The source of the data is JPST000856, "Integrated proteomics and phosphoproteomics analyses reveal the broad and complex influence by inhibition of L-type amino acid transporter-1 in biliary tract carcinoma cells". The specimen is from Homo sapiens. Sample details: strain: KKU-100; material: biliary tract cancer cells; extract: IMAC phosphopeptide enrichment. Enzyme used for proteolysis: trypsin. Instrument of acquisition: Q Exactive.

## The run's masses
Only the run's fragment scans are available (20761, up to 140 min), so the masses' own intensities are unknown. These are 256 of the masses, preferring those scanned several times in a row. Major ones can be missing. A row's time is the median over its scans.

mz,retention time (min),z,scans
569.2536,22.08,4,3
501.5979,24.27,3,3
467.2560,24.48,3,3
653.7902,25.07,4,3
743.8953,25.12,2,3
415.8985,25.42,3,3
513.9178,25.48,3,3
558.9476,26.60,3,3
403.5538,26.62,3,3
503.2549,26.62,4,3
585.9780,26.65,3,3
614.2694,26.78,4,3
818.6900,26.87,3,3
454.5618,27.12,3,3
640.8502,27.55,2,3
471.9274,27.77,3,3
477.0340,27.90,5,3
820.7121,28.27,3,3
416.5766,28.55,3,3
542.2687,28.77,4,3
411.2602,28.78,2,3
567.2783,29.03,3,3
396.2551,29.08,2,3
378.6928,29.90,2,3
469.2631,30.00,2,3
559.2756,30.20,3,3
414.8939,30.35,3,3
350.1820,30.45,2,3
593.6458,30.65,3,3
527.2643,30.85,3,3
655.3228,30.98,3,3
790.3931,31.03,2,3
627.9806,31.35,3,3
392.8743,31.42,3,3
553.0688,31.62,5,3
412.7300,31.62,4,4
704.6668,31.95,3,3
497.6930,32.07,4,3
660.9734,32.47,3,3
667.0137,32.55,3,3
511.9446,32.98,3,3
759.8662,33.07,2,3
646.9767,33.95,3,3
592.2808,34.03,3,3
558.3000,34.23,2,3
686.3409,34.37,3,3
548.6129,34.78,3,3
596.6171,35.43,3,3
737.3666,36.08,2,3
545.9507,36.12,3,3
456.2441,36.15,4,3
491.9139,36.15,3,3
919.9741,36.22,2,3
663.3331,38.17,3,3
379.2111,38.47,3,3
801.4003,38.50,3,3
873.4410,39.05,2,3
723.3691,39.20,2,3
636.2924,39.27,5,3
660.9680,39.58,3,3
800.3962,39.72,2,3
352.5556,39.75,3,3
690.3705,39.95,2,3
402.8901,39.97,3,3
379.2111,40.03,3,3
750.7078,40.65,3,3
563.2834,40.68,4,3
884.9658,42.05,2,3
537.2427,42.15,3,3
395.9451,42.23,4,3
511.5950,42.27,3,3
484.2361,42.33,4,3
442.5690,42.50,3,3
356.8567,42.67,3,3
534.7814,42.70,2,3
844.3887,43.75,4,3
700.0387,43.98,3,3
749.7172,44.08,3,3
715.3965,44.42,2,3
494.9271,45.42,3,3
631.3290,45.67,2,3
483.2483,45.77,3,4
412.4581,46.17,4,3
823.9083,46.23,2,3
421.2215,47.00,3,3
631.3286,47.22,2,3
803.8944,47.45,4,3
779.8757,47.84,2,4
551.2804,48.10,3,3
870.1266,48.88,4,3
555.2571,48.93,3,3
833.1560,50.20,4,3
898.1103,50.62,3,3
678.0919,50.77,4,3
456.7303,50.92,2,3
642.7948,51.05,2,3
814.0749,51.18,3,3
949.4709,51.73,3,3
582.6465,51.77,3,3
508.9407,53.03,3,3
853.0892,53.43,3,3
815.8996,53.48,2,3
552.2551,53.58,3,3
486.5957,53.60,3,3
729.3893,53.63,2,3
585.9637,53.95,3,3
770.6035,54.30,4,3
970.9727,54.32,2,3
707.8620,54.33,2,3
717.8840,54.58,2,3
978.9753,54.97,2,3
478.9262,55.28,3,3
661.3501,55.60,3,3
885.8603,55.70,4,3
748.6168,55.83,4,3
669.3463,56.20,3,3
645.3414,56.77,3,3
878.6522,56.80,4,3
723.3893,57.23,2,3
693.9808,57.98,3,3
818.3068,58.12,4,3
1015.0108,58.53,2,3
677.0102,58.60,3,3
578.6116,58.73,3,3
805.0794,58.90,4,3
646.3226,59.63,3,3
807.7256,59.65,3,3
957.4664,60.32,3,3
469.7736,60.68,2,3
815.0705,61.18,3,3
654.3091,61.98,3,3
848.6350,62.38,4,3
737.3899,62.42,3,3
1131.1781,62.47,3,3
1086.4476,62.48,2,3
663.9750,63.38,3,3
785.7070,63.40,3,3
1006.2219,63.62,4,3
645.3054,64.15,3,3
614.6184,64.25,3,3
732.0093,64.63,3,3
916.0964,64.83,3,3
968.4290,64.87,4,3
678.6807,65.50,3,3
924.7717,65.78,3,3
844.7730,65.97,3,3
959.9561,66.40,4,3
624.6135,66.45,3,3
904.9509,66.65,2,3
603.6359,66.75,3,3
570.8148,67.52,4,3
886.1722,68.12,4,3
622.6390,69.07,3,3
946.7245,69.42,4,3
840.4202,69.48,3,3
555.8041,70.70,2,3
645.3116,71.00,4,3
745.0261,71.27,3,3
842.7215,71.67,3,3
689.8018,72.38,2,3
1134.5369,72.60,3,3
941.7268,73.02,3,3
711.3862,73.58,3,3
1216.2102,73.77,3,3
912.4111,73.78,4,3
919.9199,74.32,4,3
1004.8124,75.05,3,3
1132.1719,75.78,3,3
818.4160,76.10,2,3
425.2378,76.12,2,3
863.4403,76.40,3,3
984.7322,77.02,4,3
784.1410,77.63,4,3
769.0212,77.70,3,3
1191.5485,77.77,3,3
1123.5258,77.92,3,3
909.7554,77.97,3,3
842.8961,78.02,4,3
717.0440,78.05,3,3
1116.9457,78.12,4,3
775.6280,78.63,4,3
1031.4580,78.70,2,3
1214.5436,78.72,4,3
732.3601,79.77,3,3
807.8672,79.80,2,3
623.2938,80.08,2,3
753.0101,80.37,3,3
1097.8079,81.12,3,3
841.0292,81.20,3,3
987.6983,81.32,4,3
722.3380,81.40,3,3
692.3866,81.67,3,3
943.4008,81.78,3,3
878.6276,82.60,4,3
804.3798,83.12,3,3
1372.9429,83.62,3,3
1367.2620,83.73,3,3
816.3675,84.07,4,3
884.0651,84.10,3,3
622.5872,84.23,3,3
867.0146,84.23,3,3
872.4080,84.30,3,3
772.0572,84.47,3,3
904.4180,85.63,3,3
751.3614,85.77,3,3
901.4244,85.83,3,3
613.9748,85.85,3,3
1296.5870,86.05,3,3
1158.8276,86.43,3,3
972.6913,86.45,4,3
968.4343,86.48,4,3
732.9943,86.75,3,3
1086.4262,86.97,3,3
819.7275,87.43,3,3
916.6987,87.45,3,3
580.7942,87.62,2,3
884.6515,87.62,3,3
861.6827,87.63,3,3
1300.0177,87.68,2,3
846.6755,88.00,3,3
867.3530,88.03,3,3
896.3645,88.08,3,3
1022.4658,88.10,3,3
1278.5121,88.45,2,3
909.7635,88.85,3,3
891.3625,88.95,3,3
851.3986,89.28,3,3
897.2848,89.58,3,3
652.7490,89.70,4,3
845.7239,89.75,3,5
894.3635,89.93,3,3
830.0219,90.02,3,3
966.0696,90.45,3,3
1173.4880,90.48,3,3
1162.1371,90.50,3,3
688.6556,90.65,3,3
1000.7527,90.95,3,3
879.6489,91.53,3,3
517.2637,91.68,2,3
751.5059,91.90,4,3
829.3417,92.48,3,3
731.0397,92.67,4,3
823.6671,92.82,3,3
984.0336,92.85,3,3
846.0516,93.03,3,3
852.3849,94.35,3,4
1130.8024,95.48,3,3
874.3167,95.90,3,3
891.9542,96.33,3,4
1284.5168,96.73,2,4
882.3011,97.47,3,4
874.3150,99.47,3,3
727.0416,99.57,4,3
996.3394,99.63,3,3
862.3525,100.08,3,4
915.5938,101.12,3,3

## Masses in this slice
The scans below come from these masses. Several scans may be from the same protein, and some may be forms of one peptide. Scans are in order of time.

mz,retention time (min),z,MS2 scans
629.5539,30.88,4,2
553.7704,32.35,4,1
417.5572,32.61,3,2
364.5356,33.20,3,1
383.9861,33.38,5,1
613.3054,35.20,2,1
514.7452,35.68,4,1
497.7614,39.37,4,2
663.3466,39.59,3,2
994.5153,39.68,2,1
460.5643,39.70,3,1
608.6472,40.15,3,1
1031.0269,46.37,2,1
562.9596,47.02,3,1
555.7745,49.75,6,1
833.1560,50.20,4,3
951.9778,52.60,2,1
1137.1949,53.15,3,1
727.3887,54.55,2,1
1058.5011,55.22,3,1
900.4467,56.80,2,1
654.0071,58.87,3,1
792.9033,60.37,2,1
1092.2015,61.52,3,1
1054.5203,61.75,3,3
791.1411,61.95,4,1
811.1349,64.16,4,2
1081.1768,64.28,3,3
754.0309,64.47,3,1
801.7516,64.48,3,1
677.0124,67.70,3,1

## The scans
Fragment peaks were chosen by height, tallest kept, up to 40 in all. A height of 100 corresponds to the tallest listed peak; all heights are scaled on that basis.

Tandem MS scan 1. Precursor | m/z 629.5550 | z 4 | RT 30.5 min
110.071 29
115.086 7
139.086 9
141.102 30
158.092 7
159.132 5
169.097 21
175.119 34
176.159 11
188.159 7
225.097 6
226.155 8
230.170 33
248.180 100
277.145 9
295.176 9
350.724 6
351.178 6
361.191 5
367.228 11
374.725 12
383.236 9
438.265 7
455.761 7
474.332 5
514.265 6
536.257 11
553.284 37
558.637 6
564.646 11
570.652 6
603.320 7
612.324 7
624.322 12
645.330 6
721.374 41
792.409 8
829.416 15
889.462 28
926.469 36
Putative peptide: (tmt)-HASSS(ph)PES(ph)PK(tmt)PAPAPGSHR
Match confidence: 65%
Could also be: (tmt)-HAS(ph)SSPES(ph)PK(tmt)PAPAPGSHR, probability 10%; (tmt)-HASS(ph)SPES(ph)PK(tmt)PAPAPGSHR, probability 5%; (tmt)-HAS(ph)SS(ph)PESPK(tmt)PAPAPGSHR, probability 5%
Source protein: Serine/arginine repetitive matrix protein 2 (SRRM2, Q9UQ35)
Assignments for the leading candidate: 110.07 H immonium | 158.09 y1-17 | 175.12 y1 | 230.17 intact tag | 277.15 y5^2 | 361.19 y7^2 | 367.23 b1 | 438.27 b2 | 536.26 y5-17 | 553.28 y5 | 612.32 b4 | 624.32 y6 | 721.37 y7 | 792.41 y8 | 889.46 y9

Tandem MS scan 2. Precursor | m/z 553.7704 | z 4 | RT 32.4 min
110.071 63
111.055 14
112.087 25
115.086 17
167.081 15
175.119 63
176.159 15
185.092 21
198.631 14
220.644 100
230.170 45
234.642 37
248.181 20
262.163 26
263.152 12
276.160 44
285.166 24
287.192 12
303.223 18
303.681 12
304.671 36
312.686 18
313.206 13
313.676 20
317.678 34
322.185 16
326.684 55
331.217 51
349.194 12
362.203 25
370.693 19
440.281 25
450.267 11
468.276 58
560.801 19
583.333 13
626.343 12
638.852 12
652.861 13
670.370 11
Putative peptide: (tmt)-THTT(ph)ALAGRSPS(ph)PASGRR
Match confidence: 35%
Could also be: (tmt)-THTTALAGRS(ph)PS(ph)PASGRR, probability 15%; (tmt)-THTT(ph)ALAGRS(ph)PSPASGRR, probability 15%; (tmt)-THT(ph)TALAGRSPS(ph)PASGRR, probability 10%
Source protein: Serine/arginine repetitive matrix protein 2 (SRRM2, Q9UQ35), if the peptide is right
Assignments for the leading candidate: 110.07 H immonium | 112.09 R-17 immonium | 167.08 SP-18 internal | 175.12 y1 | 185.09 SP internal | 230.17 intact tag | 234.64 b2^2 | 276.16 b3-18^2 | 285.17 b3^2 | 303.22 a1 | 322.19 y6^2 | 326.68 b4-98^2 | 331.22 b1 | 362.20 b5-98^2 | 440.28 a2 | 450.27 b2-18 | 468.28 b2 | 652.86 b11-98^2

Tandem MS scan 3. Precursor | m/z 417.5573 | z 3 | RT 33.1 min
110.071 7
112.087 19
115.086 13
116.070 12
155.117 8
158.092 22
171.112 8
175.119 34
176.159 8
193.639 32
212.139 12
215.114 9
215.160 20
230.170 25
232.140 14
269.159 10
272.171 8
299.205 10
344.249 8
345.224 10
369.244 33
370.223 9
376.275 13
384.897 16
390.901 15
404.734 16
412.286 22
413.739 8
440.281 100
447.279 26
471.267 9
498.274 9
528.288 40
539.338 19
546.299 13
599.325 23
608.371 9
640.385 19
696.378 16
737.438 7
Putative peptide: (tmt)-RAPAGGS(ph)LGR
Match confidence: 99%
Source protein: Large subunit GTPase 1 homolog (LSG1, Q9H089)
Assignments: 112.09 R-17 immonium | 158.09 y1-17 | 171.11 LG internal | 175.12 y1 | 193.64 b1^2 | 215.11 y2-17 | 230.17 intact tag | 232.14 y2 | 345.22 y3 | 370.22 b6^2 | 384.90 precursor-98^3 | 404.73 b7-98^2 | 440.28 b2-17 | 471.27 y5-98 | 528.29 y6-98 | 599.33 y7-98 | 608.37 b4-17 | 696.38 y8-98

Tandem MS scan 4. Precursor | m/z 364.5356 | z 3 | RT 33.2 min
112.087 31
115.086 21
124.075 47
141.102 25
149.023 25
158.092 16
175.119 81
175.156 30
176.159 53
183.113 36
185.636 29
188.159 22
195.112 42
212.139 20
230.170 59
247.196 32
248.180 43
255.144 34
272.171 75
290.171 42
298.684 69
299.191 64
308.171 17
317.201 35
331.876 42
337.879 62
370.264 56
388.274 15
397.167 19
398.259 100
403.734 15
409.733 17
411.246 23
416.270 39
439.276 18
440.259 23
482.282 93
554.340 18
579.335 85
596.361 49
Putative peptide: (tmt)-S(ph)PAVRPR
Match confidence: 95%
Source protein: Microtubule-associated serine/threonine-protein kinase 1 (MAST1, Q9Y2H9)
Assignments: 112.09 R-17 immonium | 158.09 y1-17 | 175.12 y1 | 230.17 intact tag | 255.14 y2-17 | 272.17 y2 | 331.88 precursor-98^3 | 397.17 b1 | 411.25 y3-17

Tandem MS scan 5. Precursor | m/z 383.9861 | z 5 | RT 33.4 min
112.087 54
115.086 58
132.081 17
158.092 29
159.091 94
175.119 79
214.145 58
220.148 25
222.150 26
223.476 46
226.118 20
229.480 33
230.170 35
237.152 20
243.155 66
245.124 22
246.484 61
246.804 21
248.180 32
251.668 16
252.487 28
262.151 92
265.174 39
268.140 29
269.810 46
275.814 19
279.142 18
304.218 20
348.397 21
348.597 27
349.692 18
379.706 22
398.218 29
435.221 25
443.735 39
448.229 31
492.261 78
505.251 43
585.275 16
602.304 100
Putative peptide: (tmt)-GRS(ph)RS(ph)PQRPGWSR
Match confidence: 99%
Source protein: Serine/arginine repetitive matrix protein 2 (SRRM2, Q9UQ35)
Assignments: 112.09 R-17 immonium | 158.09 y1-17 | 159.09 W immonium | 175.12 y1 | 222.15 b2^2 | 226.12 PQ internal | 230.17 intact tag | 245.12 y2-17 | 262.15 y2 | 379.71 y6^2 | 435.22 y7-17^2 | 443.74 y7^2 | 448.23 y3 | 492.26 y8^2 | 505.25 y4 | 585.28 y5-17 | 602.30 y5

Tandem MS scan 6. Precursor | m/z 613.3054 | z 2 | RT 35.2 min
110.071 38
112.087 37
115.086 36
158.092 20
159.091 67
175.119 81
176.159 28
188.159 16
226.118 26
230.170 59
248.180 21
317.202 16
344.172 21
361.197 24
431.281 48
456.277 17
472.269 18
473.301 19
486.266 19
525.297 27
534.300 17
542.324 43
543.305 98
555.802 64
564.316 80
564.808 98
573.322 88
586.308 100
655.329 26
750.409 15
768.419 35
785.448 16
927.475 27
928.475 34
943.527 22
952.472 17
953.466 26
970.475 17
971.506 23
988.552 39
Putative peptide: (tmt)-SRS(ph)PQWR
Match confidence: 99%
Source protein: Serine/arginine repetitive matrix protein 2 (SRRM2, Q9UQ35)
Assignments: 112.09 R-17 immonium | 158.09 y1-17 | 159.09 W immonium | 175.12 y1 | 230.17 intact tag | 317.20 b1 | 344.17 y2-17 | 361.20 y2 | 456.28 b2-17 | 473.30 b2 | 542.32 b3-98 | 564.32 precursor-98^2 | 586.31 y4 | 655.33 y5-98

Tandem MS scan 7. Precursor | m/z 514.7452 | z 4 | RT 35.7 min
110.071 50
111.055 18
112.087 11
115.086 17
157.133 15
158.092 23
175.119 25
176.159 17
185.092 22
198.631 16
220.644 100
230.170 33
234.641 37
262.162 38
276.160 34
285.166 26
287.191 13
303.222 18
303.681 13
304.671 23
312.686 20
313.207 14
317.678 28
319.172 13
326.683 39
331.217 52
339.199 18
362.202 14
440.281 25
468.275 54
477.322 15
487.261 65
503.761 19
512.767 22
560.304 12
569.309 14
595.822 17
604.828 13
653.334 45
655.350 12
Putative peptide: (tmt)-THT(ph)TALAGRSPS(ph)PASGR
Match confidence: 35%
Could also be: (tmt)-THTT(ph)ALAGRSPS(ph)PASGR, probability 30%; (tmt)-THT(ph)TALAGRS(ph)PSPASGR, probability 15%; (tmt)-THTT(ph)ALAGRS(ph)PSPASGR, probability 15%
Source protein: Serine/arginine repetitive matrix protein 2 (SRRM2, Q9UQ35)
Assignments for the leading candidate: 110.07 H immonium | 112.09 R-17 immonium | 158.09 y1-17 | 175.12 y1 | 185.09 SP internal | 230.17 intact tag | 234.64 b2^2 | 276.16 b3-98^2 | 285.17 AGR internal | 303.22 a1 | 319.17 y3 | 326.68 b4-98^2 | 331.22 b1 | 362.20 b5-98^2 | 440.28 a2 | 468.28 b2 | 487.26 y5 | 512.77 y11-98^2 | 569.31 y12-98^2 | 604.83 y13-98^2 | 653.33 b10^2 | 655.35 y14-98^2

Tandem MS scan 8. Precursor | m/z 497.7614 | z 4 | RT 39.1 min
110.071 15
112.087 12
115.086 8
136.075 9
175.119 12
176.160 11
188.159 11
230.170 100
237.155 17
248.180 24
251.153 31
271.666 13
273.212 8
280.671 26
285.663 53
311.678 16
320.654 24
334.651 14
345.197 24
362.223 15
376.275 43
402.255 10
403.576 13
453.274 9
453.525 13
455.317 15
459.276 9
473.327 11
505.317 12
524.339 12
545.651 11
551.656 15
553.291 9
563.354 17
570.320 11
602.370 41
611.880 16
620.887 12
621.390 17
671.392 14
Putative peptide: (tmt)-DRS(ph)PPK(tmt)S(ph)PEK(tmt)
Match confidence: 99%
Source protein: Serine/arginine repetitive matrix protein 2 (SRRM2, Q9UQ35)
Assignments: 112.09 R-17 immonium | 230.17 intact tag | 251.15 b2^2 | 285.66 b3-98^2 | 334.65 b3^2 | 345.20 b1 | 376.28 y1 | 505.32 y2 | 563.35 y6-98^2 | 570.32 b3-98 | 602.37 y3 | 611.88 y7-98^2 | 671.39 y4-98

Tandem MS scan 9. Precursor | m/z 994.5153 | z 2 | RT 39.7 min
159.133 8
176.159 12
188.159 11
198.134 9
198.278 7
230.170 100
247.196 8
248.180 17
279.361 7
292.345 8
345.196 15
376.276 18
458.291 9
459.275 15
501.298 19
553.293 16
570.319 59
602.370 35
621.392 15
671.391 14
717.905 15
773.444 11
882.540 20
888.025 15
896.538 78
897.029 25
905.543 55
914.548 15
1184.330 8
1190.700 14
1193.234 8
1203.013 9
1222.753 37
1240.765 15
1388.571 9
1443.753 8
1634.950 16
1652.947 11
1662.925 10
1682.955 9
The same neutral mass as scan 8, in a different charge state. Recurring here: that scan's b1, y1 and y3.
Putative peptide: (tmt)-DRS(ph)PPK(tmt)S(ph)PEK(tmt)
Match confidence: 99%
Source protein: Serine/arginine repetitive matrix protein 2 (SRRM2, Q9UQ35)
Assignments: 230.17 intact tag | 345.20 b1 | 376.28 y1 | 501.30 b2 | 570.32 b3-98 | 602.37 y3 | 671.39 y4-98 | 773.44 y9-98^2 | 1222.75 y7-98

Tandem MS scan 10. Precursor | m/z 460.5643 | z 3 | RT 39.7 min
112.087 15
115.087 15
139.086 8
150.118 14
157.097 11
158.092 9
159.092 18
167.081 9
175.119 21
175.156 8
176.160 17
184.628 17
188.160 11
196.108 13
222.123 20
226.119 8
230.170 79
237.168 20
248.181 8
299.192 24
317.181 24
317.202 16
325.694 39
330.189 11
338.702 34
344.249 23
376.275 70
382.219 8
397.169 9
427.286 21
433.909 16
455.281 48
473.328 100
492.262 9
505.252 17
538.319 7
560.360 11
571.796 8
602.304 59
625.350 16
Against scan 5, this peptide measures about 536.22 Da lighter. The peaks in common include scan 5's y1, y4, y5 and y8^2.
Putative peptide: (tmt)-S(ph)PQRPGWSR
Match confidence: 99%
Source protein: Serine/arginine repetitive matrix protein 2 (SRRM2, Q9UQ35)
Assignments: 112.09 R-17 immonium | 158.09 y1-17 | 159.09 W immonium | 175.12 y1 | 230.17 intact tag | 397.17 b1 | 492.26 y8^2 | 505.25 y4 | 602.30 y5

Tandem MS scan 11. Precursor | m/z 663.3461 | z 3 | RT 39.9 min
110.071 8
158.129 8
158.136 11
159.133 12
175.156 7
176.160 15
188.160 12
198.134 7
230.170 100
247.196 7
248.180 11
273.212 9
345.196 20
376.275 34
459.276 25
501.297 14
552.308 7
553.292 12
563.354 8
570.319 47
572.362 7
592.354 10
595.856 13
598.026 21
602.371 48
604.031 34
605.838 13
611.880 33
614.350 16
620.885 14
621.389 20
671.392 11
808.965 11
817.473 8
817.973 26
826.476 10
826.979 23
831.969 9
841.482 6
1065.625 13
The same neutral mass as scan 8, at another charge. The peaks in common include that scan's b1, y1 and y3.
Putative peptide: (tmt)-DRS(ph)PPK(tmt)S(ph)PEK(tmt)
Match confidence: 99%
Source protein: Serine/arginine repetitive matrix protein 2 (SRRM2, Q9UQ35)
Assignments: 230.17 intact tag | 345.20 b1 | 376.28 y1 | 501.30 b2 | 563.35 y6-98^2 | 570.32 b3-98 | 602.37 y3 | 611.88 y7-98^2 | 671.39 y4-98

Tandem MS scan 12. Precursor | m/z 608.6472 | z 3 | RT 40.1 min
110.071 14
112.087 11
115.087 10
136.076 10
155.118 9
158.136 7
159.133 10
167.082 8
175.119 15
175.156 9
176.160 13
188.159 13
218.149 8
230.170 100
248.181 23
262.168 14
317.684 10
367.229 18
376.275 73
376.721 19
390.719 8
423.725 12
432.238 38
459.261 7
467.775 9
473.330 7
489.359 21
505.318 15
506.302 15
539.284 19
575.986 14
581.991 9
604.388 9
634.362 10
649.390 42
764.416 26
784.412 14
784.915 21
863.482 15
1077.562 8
Putative peptide: (tmt)-HRQET(ph)VDC(cam)LK(tmt)
Match confidence: 99%
Source protein: Calcium/calmodulin-dependent protein kinase type II subunit delta (CAMK2D, Q13557) (or a close relative)
Assignments: 110.07 H immonium | 112.09 R-17 immonium | 230.17 intact tag | 262.17 b2^2 | 317.68 b3-17^2 | 367.23 b1 | 376.28 y1 | 390.72 b4^2 | 432.24 b5-98^2 | 489.36 y2 | 505.32 b2-18 | 506.30 b2-17 | 539.28 b7-98^2 | 575.99 precursor-98^3 | 634.36 b3-17 | 649.39 y3 | 764.42 y4 | 863.48 y5 | 1077.56 b7-98

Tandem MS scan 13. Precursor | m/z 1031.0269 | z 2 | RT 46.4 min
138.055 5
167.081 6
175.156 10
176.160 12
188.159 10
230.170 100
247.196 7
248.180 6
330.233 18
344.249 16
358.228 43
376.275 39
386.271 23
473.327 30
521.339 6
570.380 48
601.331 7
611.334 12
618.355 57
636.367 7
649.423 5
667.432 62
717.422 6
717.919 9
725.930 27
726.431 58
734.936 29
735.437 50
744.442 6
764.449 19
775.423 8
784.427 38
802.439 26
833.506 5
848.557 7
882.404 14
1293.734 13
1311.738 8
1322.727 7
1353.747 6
Putative peptide: (tmt)-QPSSPY(ph)EDK(tmt)DK(tmt)
Match confidence: 35%
Could also be: (tmt)-QPS(ph)SPYEDK(tmt)DK(tmt), probability 30%; (tmt)-QPSS(ph)PYEDK(tmt)DK(tmt), probability 25%
Source protein: Serine/arginine repetitive matrix protein 2 (SRRM2, Q9UQ35)
Assignments for the leading candidate: 230.17 intact tag | 330.23 a1 | 358.23 b1 | 376.28 y1 | 611.33 b4-18 | 848.56 y3

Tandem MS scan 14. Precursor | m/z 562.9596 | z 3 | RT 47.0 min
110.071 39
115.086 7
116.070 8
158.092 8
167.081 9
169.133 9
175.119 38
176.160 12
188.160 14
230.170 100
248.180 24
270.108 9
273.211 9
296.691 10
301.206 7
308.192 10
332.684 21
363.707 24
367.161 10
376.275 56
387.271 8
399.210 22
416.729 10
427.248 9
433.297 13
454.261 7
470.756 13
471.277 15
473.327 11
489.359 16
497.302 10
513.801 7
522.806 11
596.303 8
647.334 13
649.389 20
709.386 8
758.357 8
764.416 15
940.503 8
Relative to scan 12, the neutral mass is about 137.06 Da lighter. Shared peaks include that scan's y1, y2, y3 and y4.
Putative peptide: (tmt)-RQET(ph)VDC(cam)LK(tmt)
Match confidence: 99%
Source protein: Calcium/calmodulin-dependent protein kinase type II subunit delta (CAMK2D, Q13557) (or a close relative)
Assignments: 230.17 intact tag | 363.71 b4-98^2 | 376.28 y1 | 470.76 b6-98^2 | 489.36 y2 | 497.30 b2-17 | 649.39 y3 | 764.42 y4 | 940.50 b6-98

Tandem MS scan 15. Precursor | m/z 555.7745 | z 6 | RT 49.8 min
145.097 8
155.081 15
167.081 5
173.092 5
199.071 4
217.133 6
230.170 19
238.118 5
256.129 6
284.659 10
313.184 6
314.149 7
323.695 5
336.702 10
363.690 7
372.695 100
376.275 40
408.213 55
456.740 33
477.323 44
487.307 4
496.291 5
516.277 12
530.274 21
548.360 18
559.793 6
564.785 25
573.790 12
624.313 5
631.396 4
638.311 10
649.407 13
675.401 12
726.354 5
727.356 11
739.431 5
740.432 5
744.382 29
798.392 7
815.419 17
Putative peptide: (tmt)-RGEGDAPFSEPGTTSTQRPSS(ph)PETATK(tmt)
Match confidence: 35%
Could also be: (tmt)-RGEGDAPFSEPGTTS(ph)TQRPSSPETATK(tmt), probability 10%; (tmt)-RGEGDAPFSEPGTTSTQRPS(ph)SPETATK(tmt), probability 10%; (tmt)-RGEGDAPFSEPGTT(ph)STQRPSSPETATK(tmt), probability 10%
Source protein: Serine/arginine repetitive matrix protein 2 (SRRM2, Q9UQ35), if the peptide is right
Assignments for the leading candidate: 145.10 TA-28 internal | 155.08 PG internal | 173.09 TA internal | 230.17 intact tag | 238.12 PGT-18 internal | 256.13 PGT internal | 363.69 b5-18^2 | 372.70 b5^2 | 376.28 y1 | 408.21 b6^2 | 456.74 b7^2 | 477.32 y2 | 516.28 y8-98^2 | 530.27 b8^2 | 548.36 y3 | 564.79 b9-18^2 | 573.79 b9^2 | 631.40 y4-18 | 638.31 b10^2 | 649.41 y4 | 727.36 b5-17 | 744.38 b5 | 798.39 b6-17 | 815.42 b6

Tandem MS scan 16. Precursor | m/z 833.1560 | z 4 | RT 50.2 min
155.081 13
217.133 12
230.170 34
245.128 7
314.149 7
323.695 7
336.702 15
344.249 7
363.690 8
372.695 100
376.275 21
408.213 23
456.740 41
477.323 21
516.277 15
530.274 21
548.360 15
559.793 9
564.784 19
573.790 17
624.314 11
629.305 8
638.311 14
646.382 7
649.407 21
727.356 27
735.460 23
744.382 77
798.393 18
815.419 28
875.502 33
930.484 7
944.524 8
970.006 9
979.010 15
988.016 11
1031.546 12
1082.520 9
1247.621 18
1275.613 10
Putative peptide: (tmt)-RGEGDAPFSEPGTTSTQRPSS(ph)PETATK(tmt)
Match confidence: 75%
Could also be: (tmt)-RGEGDAPFSEPGTTSTQRPS(ph)SPETATK(tmt), probability 5%; (tmt)-RGEGDAPFSEPGTTS(ph)TQRPSSPETATK(tmt), probability 5%
Source protein: Serine/arginine repetitive matrix protein 2 (SRRM2, Q9UQ35)
Assignments for the leading candidate: 155.08 PG internal | 217.13 PF-28 internal | 230.17 intact tag | 245.13 PF internal | 363.69 b5-18^2 | 372.70 b5^2 | 376.28 y1 | 408.21 b6^2 | 456.74 b7^2 | 477.32 y2 | 516.28 y8-98^2 | 530.27 b8^2 | 548.36 y3 | 564.78 b9-18^2 | 573.79 b9^2 | 629.31 b10-18^2 | 638.31 b10^2 | 649.41 y4 | 727.36 b5-17 | 744.38 b5 | 798.39 b6-17 | 815.42 b6 | 875.50 y6 | 930.48 y16-98^2 | 944.52 y7-98 | 979.01 y17-98^2 | 1031.55 y8-98 | 1247.62 a10 | 1275.61 b10

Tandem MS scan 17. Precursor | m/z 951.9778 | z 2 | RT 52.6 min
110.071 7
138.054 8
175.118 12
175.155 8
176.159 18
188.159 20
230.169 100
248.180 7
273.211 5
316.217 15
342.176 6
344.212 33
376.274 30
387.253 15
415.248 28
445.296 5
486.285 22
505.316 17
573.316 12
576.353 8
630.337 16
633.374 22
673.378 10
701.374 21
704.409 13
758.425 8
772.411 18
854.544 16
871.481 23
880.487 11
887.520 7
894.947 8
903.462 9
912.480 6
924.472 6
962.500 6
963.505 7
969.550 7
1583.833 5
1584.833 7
Putative peptide: no confident match

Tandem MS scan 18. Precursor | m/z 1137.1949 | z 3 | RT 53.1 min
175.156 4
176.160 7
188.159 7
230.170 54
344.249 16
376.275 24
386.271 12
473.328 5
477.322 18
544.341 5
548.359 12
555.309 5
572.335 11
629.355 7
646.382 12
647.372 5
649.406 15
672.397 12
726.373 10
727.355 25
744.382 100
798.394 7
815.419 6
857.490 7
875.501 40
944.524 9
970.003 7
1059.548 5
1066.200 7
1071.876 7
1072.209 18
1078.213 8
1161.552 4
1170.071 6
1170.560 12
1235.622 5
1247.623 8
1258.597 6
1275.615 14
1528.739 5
Putative peptide: (tmt)-RGEGDAPFSEPGTTSTQRPS(ph)S(ph)PETATK(tmt)
Match confidence: 25%
Could also be: (tmt)-RGEGDAPFSEPGTTS(ph)TQRPSS(ph)PETATK(tmt), probability 20%; (tmt)-RGEGDAPFSEPGT(ph)TSTQRPSS(ph)PETATK(tmt), probability 15%; (tmt)-RGEGDAPFSEPGTT(ph)STQRPSS(ph)PETATK(tmt), probability 15%
Source protein: Serine/arginine repetitive matrix protein 2 (SRRM2, Q9UQ35), if the peptide is right
Assignments for the leading candidate: 230.17 intact tag | 376.28 y1 | 386.27 b1 | 477.32 y2 | 544.34 a3 | 548.36 y3 | 555.31 b3-17 | 572.34 b3 | 629.36 b4 | 649.41 y4 | 726.37 b5-18 | 727.36 b5-17 | 744.38 b5 | 798.39 b6-17 | 815.42 b6 | 857.49 y6-18 | 875.50 y6 | 944.52 y7-98 | 1059.55 b8 | 1247.62 a10 | 1258.60 b10-17 | 1275.62 b10

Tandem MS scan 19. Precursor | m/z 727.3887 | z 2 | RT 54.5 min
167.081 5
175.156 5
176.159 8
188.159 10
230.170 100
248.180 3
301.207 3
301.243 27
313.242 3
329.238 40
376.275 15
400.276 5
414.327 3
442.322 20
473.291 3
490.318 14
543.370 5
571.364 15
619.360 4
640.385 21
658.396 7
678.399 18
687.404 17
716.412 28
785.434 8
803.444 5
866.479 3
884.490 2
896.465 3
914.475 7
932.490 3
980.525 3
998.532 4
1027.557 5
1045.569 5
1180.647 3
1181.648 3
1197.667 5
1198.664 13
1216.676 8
Putative peptide: (tmt)-VLES(ph)PENK(tmt)
Match confidence: 99%
Source protein: EH domain-binding protein 1-like protein 1 (EHBP1L1, Q8N3D4)
Assignments: 230.17 intact tag | 301.24 a1 | 329.24 b1 | 376.28 y1 | 414.33 a2 | 442.32 b2 | 473.29 y2-17 | 490.32 y2 | 543.37 a3 | 571.36 b3 | 619.36 y3 | 640.39 b4-98 | 678.40 precursor-98^2 | 716.41 y4 | 785.43 y5-98 | 866.48 b6-98 | 914.48 y6-98 | 980.53 b7-98 | 1027.56 y7-98

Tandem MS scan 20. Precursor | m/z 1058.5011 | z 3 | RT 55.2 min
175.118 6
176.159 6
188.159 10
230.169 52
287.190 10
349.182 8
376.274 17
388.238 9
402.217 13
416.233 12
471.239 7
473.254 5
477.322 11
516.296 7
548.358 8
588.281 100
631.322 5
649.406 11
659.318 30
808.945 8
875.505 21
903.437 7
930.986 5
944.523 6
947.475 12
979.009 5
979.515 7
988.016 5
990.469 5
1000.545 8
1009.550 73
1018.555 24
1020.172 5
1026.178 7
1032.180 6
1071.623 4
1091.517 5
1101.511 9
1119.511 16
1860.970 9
Putative peptide: (tmt)-GEGDAPFSEPGTTSTQRPSS(ph)PETATK(tmt)
Match confidence: 85%
Source protein: Serine/arginine repetitive matrix protein 2 (SRRM2, Q9UQ35)
Assignments: 230.17 intact tag | 287.19 b1 | 376.27 y1 | 388.24 a2 | 416.23 b2 | 473.25 b3 | 477.32 y2 | 548.36 y3 | 588.28 b4 | 631.32 a5 | 649.41 y4 | 659.32 b5 | 875.51 y6 | 903.44 b7 | 944.52 y7-98 | 979.01 y17-98^2 | 979.52 y17-98^2 13C | 990.47 b8 | 1091.52 a9 | 1101.51 b9-18 | 1119.51 b9

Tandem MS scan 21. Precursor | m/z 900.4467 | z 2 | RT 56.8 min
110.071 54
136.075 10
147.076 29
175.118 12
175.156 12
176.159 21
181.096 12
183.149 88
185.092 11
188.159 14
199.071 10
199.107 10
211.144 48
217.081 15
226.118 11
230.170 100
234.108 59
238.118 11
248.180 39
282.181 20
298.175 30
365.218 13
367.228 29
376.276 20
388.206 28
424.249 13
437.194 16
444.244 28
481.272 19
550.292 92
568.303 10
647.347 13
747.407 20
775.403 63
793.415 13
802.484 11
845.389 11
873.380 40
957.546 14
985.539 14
Putative peptide: (tmt)-HGGS(ph)PQPLATTPLSQ
Match confidence: 95%
Source protein: Serine/arginine repetitive matrix protein 2 (SRRM2, Q9UQ35)
Assignments: 110.07 H immonium | 147.08 y1 | 181.10 TP-18 internal | 183.15 PL-28 internal | 199.11 TP internal | 211.14 PL internal | 217.08 y2-17 | 226.12 PQ internal | 230.17 intact tag | 234.11 y2 | 282.18 PLA internal | 298.18 PLS internal | 367.23 b1 | 424.25 b2 | 444.24 y4 | 481.27 b3 | 550.29 b4-98 | 647.35 b5-98 | 775.40 b6-98 | 845.39 a6 | 873.38 b6 | 985.54 b8-98

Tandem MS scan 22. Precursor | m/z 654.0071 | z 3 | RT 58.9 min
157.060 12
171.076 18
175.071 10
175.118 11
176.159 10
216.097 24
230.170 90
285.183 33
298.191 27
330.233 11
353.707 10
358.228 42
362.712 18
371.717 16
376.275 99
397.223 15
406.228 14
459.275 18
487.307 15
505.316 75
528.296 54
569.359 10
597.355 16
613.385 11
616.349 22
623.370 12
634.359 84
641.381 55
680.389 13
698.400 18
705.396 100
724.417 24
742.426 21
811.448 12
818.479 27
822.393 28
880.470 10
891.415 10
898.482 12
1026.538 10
Putative peptide: (tmt)-QTS(ph)LTSSQLAEEK(tmt)
Match confidence: 98%
Source protein: Angiomotin-like protein 1 (AMOTL1, Q8IY63)
Assignments: 157.06 SS-18 internal | 175.07 SS internal | 216.10 SQ internal | 230.17 intact tag | 330.23 a1 | 358.23 b1 | 376.28 y1 | 459.28 b2 | 487.31 y2-18 | 505.32 y2 | 528.30 b3-98 | 616.35 y3-18 | 634.36 y3 | 641.38 b4-98 | 705.40 y4 | 742.43 b5-98 | 818.48 y5 | 822.39 b5-18

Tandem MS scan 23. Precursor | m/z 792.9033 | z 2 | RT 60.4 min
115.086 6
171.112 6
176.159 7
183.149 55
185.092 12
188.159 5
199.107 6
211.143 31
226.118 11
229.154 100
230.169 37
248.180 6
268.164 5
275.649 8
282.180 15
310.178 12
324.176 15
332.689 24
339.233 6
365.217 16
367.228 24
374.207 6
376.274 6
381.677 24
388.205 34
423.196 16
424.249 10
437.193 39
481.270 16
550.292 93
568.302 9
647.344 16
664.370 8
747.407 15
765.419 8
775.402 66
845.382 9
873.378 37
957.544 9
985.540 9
Relative to scan 21, this peptide measures about 215.09 Da lighter. Shared peaks include that scan's b1, b2, b3 and b6. Shifted by that mass: scan 21's y4 to 229.15 (y2 here).
Putative peptide: (tmt)-HGGS(ph)PQPLATTPL
Match confidence: 99%
Source protein: Serine/arginine repetitive matrix protein 2 (SRRM2, Q9UQ35)
Assignments: 171.11 TP-28 internal | 199.11 TP internal | 211.14 y2-18 | 226.12 PQ internal | 229.15 y2 | 230.17 intact tag | 282.18 PLA internal | 339.23 a1 | 367.23 b1 | 388.21 b6-98^2 | 424.25 b2 | 437.19 b6^2 | 481.27 b3 | 550.29 b4-98 | 647.34 b5-98 | 775.40 b6-98 | 845.38 a6 | 873.38 b6 | 985.54 b8-98

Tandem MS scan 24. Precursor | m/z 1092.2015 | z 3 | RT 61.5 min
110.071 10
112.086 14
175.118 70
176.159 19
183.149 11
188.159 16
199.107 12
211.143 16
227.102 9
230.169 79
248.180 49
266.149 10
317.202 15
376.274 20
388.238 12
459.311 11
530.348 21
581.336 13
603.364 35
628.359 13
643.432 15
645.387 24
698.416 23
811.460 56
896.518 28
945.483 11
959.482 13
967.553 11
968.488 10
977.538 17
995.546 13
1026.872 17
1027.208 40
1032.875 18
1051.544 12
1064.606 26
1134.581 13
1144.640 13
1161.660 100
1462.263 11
Putative peptide: (tmt)-SATRPS(ph)PS(ph)PERSSTGPEPPAPTPLLAER
Match confidence: 60%
Could also be: (tmt)-SATRPS(ph)PSPERS(ph)STGPEPPAPTPLLAER, probability 10%; (tmt)-SATRPS(ph)PSPERSS(ph)TGPEPPAPTPLLAER, probability 10%; (tmt)-SATRPS(ph)PSPERSST(ph)GPEPPAPTPLLAER, probability 5%
Source protein: Serine/arginine repetitive matrix protein 2 (SRRM2, Q9UQ35), if the peptide is right
Assignments for the leading candidate: 112.09 R-17 immonium | 175.12 y1 | 183.15 PL-28 internal | 199.11 PT internal | 211.14 PL internal | 227.10 PE internal | 230.17 intact tag | 266.15 PPA internal | 317.20 b1 | 388.24 b2 | 581.34 y11^2 | 628.36 b4-17 | 645.39 b4 | 698.42 y6 | 811.46 b6-98 | 896.52 y8 | 967.55 y9 | 1051.54 y20^2 | 1064.61 y10 | 1134.58 y22-98^2 | 1144.64 y11-17 | 1161.66 y11

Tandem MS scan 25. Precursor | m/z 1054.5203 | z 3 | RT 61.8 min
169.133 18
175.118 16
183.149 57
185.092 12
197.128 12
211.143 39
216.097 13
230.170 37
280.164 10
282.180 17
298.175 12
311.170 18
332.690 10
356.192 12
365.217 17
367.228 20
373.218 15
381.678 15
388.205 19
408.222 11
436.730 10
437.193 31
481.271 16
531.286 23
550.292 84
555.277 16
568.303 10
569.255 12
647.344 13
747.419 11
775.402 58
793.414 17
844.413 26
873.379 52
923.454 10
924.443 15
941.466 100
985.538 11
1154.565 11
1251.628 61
Against scan 21, this peptide measures about 1361.66 Da heavier. Shared peaks include that scan's b1, b3 and b6.
Putative peptide: (tmt)-HGGS(ph)PQPLATTPLSQEPVNPPSEASPTR
Match confidence: 99%
Source protein: Serine/arginine repetitive matrix protein 2 (SRRM2, Q9UQ35)
Assignments: 169.13 PV-28 internal | 175.12 y1 | 183.15 PL-28 internal | 185.09 PS internal | 197.13 PV internal | 211.14 PL internal | 216.10 SQ internal | 230.17 intact tag | 280.16 PLS-18 internal | 282.18 PLA internal | 298.18 PLS internal | 311.17 PVN internal | 356.19 y3-17 | 367.23 b1 | 373.22 y3 | 388.21 b6-98^2 | 408.22 PVNP internal | 436.73 b7-98^2 | 437.19 b6^2 | 481.27 b3 | 531.29 y5 | 550.29 b4-98 | 555.28 PLSQE internal | 569.26 PPSEAS internal | 647.34 b5-98 | 775.40 b6-98 | 844.41 y8 | 873.38 b6 | 923.45 y9-18 | 924.44 y9-17 | 941.47 y9 | 985.54 b8-98 | 1251.63 y12

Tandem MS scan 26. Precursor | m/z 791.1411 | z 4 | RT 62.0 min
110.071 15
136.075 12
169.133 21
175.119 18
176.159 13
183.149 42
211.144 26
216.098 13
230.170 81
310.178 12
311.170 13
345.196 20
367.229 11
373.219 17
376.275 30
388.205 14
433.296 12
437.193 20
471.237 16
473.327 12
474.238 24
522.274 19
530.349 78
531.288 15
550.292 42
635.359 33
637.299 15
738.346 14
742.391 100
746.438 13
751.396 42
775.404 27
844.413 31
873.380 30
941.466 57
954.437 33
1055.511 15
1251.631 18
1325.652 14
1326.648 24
Same neutral mass as scan 25, at another charge and at about the same time. Shared peaks include scan 25's b6, b6^2, y1, y3, y5, y8, y9 and y12.
Putative peptide: (tmt)-HGGS(ph)PQPLATTPLSQEPVNPPSEASPTR
Match confidence: 90%
Source protein: Serine/arginine repetitive matrix protein 2 (SRRM2, Q9UQ35)
Assignments: 110.07 H immonium | 175.12 y1 | 230.17 intact tag | 311.17 PVN internal | 367.23 b1 | 373.22 y3 | 388.21 b6-98^2 | 437.19 b6^2 | 471.24 y9^2 | 531.29 y5 | 550.29 b4-98 | 775.40 b6-98 | 844.41 y8 | 873.38 b6 | 941.47 y9 | 1055.51 y10 | 1251.63 y12

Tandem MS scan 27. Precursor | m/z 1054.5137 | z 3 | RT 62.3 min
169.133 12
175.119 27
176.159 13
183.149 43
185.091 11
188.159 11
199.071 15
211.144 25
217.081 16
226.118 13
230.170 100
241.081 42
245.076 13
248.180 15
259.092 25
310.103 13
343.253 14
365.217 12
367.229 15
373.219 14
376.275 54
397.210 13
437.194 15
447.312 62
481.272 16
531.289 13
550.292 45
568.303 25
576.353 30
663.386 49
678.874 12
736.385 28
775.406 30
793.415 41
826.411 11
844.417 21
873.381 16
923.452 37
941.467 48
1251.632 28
The same neutral mass as scan 26, in a different charge state and at about the same time. A modification may sit on another residue here, which would move the fragments between the two sites. Recurring here: that scan's b1, y1, y3, y5, y8, y9 and y12.
Putative peptide: (tmt)-HGGSPQPLATT(ph)PLSQEPVNPPSEASPTR
Match confidence: 55%
Could also be: (tmt)-HGGSPQPLAT(ph)TPLSQEPVNPPSEASPTR, probability 20%; (tmt)-HGGSPQPLATTPLS(ph)QEPVNPPSEASPTR, probability 10%
Source protein: Serine/arginine repetitive matrix protein 2 (SRRM2, Q9UQ35)
Assignments for the leading candidate: 175.12 y1 | 230.17 intact tag | 367.23 b1 | 373.22 y3 | 397.21 b6^2 | 481.27 b3 | 531.29 y5 | 550.29 b4-18 | 568.30 b4 | 775.41 b6-18 | 793.42 b6 | 826.41 y8-18 | 844.42 y8 | 923.45 y9-18 | 941.47 y9 | 1251.63 y12

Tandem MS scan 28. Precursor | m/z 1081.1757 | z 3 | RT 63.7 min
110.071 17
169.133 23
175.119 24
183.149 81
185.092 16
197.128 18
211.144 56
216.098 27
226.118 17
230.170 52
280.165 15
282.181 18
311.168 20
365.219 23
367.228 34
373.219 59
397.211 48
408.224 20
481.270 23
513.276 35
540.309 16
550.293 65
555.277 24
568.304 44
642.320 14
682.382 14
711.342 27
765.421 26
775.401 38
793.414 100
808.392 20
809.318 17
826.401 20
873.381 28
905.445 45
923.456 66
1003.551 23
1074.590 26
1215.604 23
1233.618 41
Relative to scan 25, this peptide measures about 79.97 Da heavier. The peaks in common include that scan's b1, b3, y1 and y3.
Putative peptide: (tmt)-HGGSPQPLATT(ph)PLSQEPVNPPSEAS(ph)PTR
Match confidence: 65%
Could also be: (tmt)-HGGSPQPLAT(ph)TPLSQEPVNPPSEAS(ph)PTR, probability 15%; (tmt)-HGGSPQPLATTPLS(ph)QEPVNPPSEAS(ph)PTR, probability 10%
Source protein: Serine/arginine repetitive matrix protein 2 (SRRM2, Q9UQ35)
Assignments for the leading candidate: 110.07 H immonium | 169.13 PV-28 internal | 175.12 y1 | 183.15 PL-28 internal | 185.09 SP internal | 197.13 PV internal | 211.14 PL internal | 216.10 SQ internal | 226.12 PQ internal | 230.17 intact tag | 282.18 PLA internal | 311.17 PVN internal | 367.23 b1 | 373.22 y3 | 397.21 b6^2 | 408.22 PVNP internal | 481.27 b3 | 513.28 y5-98 | 540.31 a4 | 550.29 b4-18 | 555.28 PLSQE internal | 568.30 b4 | 642.32 y6-98 | 765.42 a6 | 775.40 b6-18 | 793.41 b6 | 809.32 y7-18 | 826.40 y8-98 | 923.46 y9-98 | 1003.55 b8 | 1074.59 b9 | 1233.62 y12-98

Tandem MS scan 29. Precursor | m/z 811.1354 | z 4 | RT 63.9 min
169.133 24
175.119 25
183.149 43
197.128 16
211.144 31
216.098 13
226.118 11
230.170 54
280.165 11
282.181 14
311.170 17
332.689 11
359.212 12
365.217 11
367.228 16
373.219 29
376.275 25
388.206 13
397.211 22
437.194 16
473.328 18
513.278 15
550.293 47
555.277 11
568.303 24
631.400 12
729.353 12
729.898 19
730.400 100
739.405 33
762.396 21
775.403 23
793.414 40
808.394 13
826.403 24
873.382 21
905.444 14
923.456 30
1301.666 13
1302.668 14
Relative to scan 25, this peptide measures about 79.97 Da heavier. Recurring here: scan 25's b1, y1 and y3.
Putative peptide: (tmt)-HGGSPQPLATT(ph)PLSQEPVNPPSEAS(ph)PTR
Match confidence: 55%
Could also be: (tmt)-HGGSPQPLAT(ph)TPLSQEPVNPPSEAS(ph)PTR, probability 15%; (tmt)-HGGS(ph)PQPLATTPLSQEPVNPPSEAS(ph)PTR, probability 10%; (tmt)-HGGSPQPLATTPLS(ph)QEPVNPPSEAS(ph)PTR, probability 10%
Source protein: Serine/arginine repetitive matrix protein 2 (SRRM2, Q9UQ35)
Assignments for the leading candidate: 175.12 y1 | 230.17 intact tag | 282.18 PLA internal | 311.17 PVN internal | 367.23 b1 | 373.22 y3 | 388.21 b6-18^2 | 397.21 b6^2 | 513.28 y5-98 | 550.29 b4-18 | 555.28 PLSQE internal | 568.30 b4 | 729.35 y7-98 | 775.40 b6-18 | 793.41 b6 | 826.40 y8-98 | 923.46 y9-98 | 1302.67 b24-98^2

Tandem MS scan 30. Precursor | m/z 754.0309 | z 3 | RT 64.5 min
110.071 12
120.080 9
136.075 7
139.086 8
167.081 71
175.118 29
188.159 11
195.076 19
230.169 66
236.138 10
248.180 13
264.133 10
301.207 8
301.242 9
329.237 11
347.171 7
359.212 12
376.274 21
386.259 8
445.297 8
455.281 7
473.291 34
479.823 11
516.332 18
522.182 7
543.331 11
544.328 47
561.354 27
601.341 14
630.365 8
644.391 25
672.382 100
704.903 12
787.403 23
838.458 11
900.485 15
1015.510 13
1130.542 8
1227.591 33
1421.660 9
Putative peptide: (tmt)-VGSAQPS(ph)PPDDLDAGGLAQR
Match confidence: 98%
Source protein: EH domain-binding protein 1-like protein 1 (EHBP1L1, Q8N3D4)
Assignments: 175.12 y1 | 230.17 intact tag | 301.24 a1 | 329.24 b1 | 386.26 b2 | 445.30 a3 | 455.28 b3-18 | 473.29 b3 | 516.33 a4 | 544.33 b4 | 601.34 y6 | 644.39 a5 | 672.38 b5 | 787.40 y8 | 838.46 b7-98 | 900.49 y9 | 1015.51 y10 | 1130.54 b9 | 1227.59 y12

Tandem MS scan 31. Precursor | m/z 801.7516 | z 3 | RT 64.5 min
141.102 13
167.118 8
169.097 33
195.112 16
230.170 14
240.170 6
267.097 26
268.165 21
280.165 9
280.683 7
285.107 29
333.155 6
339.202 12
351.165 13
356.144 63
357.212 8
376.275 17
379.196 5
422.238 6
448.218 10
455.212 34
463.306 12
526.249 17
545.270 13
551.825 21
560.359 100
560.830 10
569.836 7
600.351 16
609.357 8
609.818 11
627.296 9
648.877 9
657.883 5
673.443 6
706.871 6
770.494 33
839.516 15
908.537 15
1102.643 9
Putative peptide: no peptide assigned

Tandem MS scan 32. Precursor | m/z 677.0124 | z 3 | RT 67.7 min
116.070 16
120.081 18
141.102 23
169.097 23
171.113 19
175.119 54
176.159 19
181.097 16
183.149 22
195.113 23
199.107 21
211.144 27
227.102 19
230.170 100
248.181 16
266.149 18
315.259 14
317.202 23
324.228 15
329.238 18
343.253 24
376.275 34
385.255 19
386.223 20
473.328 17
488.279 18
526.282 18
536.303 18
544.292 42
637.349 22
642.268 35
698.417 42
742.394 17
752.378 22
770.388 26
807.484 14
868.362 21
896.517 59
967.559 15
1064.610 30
Putative peptide: (tmt)-SS(ph)TGPEPPAPTPLLAER
Match confidence: 70%
Could also be: (tmt)-SST(ph)GPEPPAPTPLLAER, probability 25%
Source protein: Serine/arginine repetitive matrix protein 2 (SRRM2, Q9UQ35)
Assignments for the leading candidate: 141.10 PA-28 internal | 169.10 PA internal | 171.11 PT-28 internal | 175.12 y1 | 181.10 PT-18 internal | 183.15 PL-28 internal | 195.11 PP internal | 199.11 PT internal | 211.14 PL internal | 227.10 PE internal | 230.17 intact tag | 266.15 PPA internal | 317.20 b1 | 324.23 PLL internal | 386.22 b2-98 | 488.28 y4 | 544.29 b4-98 | 637.35 y12-17^2 | 642.27 b4 | 698.42 y6 | 770.39 b6-98 | 868.36 b6 | 896.52 y8 | 967.56 y9 | 1064.61 y10

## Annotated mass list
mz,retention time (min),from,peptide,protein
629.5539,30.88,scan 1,(tmt)-HASSS(ph)PES(ph)PK(tmt)PAPAPGSHR (site uncertain),SRRM2
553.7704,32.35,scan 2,(tmt)-THTT(ph)ALAGRSPS(ph)PASGRR (only a guess),"SRRM2, if the peptide is right"
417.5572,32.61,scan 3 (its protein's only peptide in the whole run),(tmt)-RAPAGGS(ph)LGR,LSG1 (rests on one peptide)
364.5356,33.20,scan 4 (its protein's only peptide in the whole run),(tmt)-S(ph)PAVRPR,MAST1 (rests on one peptide)
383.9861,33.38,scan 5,(tmt)-GRS(ph)RS(ph)PQRPGWSR,SRRM2
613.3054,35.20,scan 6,(tmt)-SRS(ph)PQWR,SRRM2
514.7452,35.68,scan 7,(tmt)-THT(ph)TALAGRSPS(ph)PASGR (site uncertain),SRRM2
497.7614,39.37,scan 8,(tmt)-DRS(ph)PPK(tmt)S(ph)PEK(tmt),SRRM2
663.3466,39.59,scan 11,(tmt)-DRS(ph)PPK(tmt)S(ph)PEK(tmt),SRRM2
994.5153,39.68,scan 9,(tmt)-DRS(ph)PPK(tmt)S(ph)PEK(tmt),SRRM2
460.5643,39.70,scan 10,(tmt)-S(ph)PQRPGWSR,SRRM2
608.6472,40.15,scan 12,(tmt)-HRQET(ph)VDC(cam)LK(tmt),CAMK2D (or a close relative)
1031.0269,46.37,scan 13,(tmt)-QPSSPY(ph)EDK(tmt)DK(tmt) (site uncertain),SRRM2
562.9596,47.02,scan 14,(tmt)-RQET(ph)VDC(cam)LK(tmt),CAMK2D (or a close relative)
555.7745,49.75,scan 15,(tmt)-RGEGDAPFSEPGTTSTQRPSS(ph)PETATK(tmt) (only a guess),"SRRM2, if the peptide is right"
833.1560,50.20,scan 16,(tmt)-RGEGDAPFSEPGTTSTQRPSS(ph)PETATK(tmt) (site uncertain),SRRM2
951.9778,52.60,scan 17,not assigned,-
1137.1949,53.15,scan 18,(tmt)-RGEGDAPFSEPGTTSTQRPS(ph)S(ph)PETATK(tmt) (only a guess),"SRRM2, if the peptide is right"
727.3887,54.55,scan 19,(tmt)-VLES(ph)PENK(tmt),EHBP1L1
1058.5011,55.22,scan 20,(tmt)-GEGDAPFSEPGTTSTQRPSS(ph)PETATK(tmt),SRRM2
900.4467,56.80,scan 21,(tmt)-HGGS(ph)PQPLATTPLSQ,SRRM2
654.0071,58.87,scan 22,(tmt)-QTS(ph)LTSSQLAEEK(tmt),AMOTL1
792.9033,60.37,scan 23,(tmt)-HGGS(ph)PQPLATTPL,SRRM2
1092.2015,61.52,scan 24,(tmt)-SATRPS(ph)PS(ph)PERSSTGPEPPAPTPLLAER (uncertain),"SRRM2, if the peptide is right"
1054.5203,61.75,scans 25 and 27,(tmt)-HGGS(ph)PQPLATTPLSQEPVNPPSEASPTR,SRRM2
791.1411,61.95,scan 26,(tmt)-HGGS(ph)PQPLATTPLSQEPVNPPSEASPTR,SRRM2
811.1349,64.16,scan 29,(tmt)-HGGSPQPLATT(ph)PLSQEPVNPPSEAS(ph)PTR (site uncertain),SRRM2
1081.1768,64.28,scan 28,(tmt)-HGGSPQPLATT(ph)PLSQEPVNPPSEAS(ph)PTR (site uncertain),SRRM2
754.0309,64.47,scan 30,(tmt)-VGSAQPS(ph)PPDDLDAGGLAQR,EHBP1L1
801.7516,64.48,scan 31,not assigned,-
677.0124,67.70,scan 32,(tmt)-SS(ph)TGPEPPAPTPLLAER (site uncertain),SRRM2

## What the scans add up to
- Scans 1, 5, 6, 7, 8, 9, 10, 11, 13, 16, 20, 21, 23, 25, 26, 27, 28, 29 and 32: 13 peptides of Serine/arginine repetitive matrix protein 2 (SRRM2, Q9UQ35). These scans cover residues 286-340, 357-411, 433-451, 508-514 and 532-544 of its 2752 residues. Scans 2, 15, 18 and 24 may belong here too.
- Scans 12 and 14: 2 peptides of Calcium/calmodulin-dependent protein kinase type II subunit delta (CAMK2D, Q13557). These scans cover residues 283-292 of its 499 residues. Each could also come from a close relative.
- Scans 19 and 30: 2 peptides of EH domain-binding protein 1-like protein 1 (EHBP1L1, Q8N3D4). These scans cover residues 961-968 and 1162-1181 of its 1523 residues.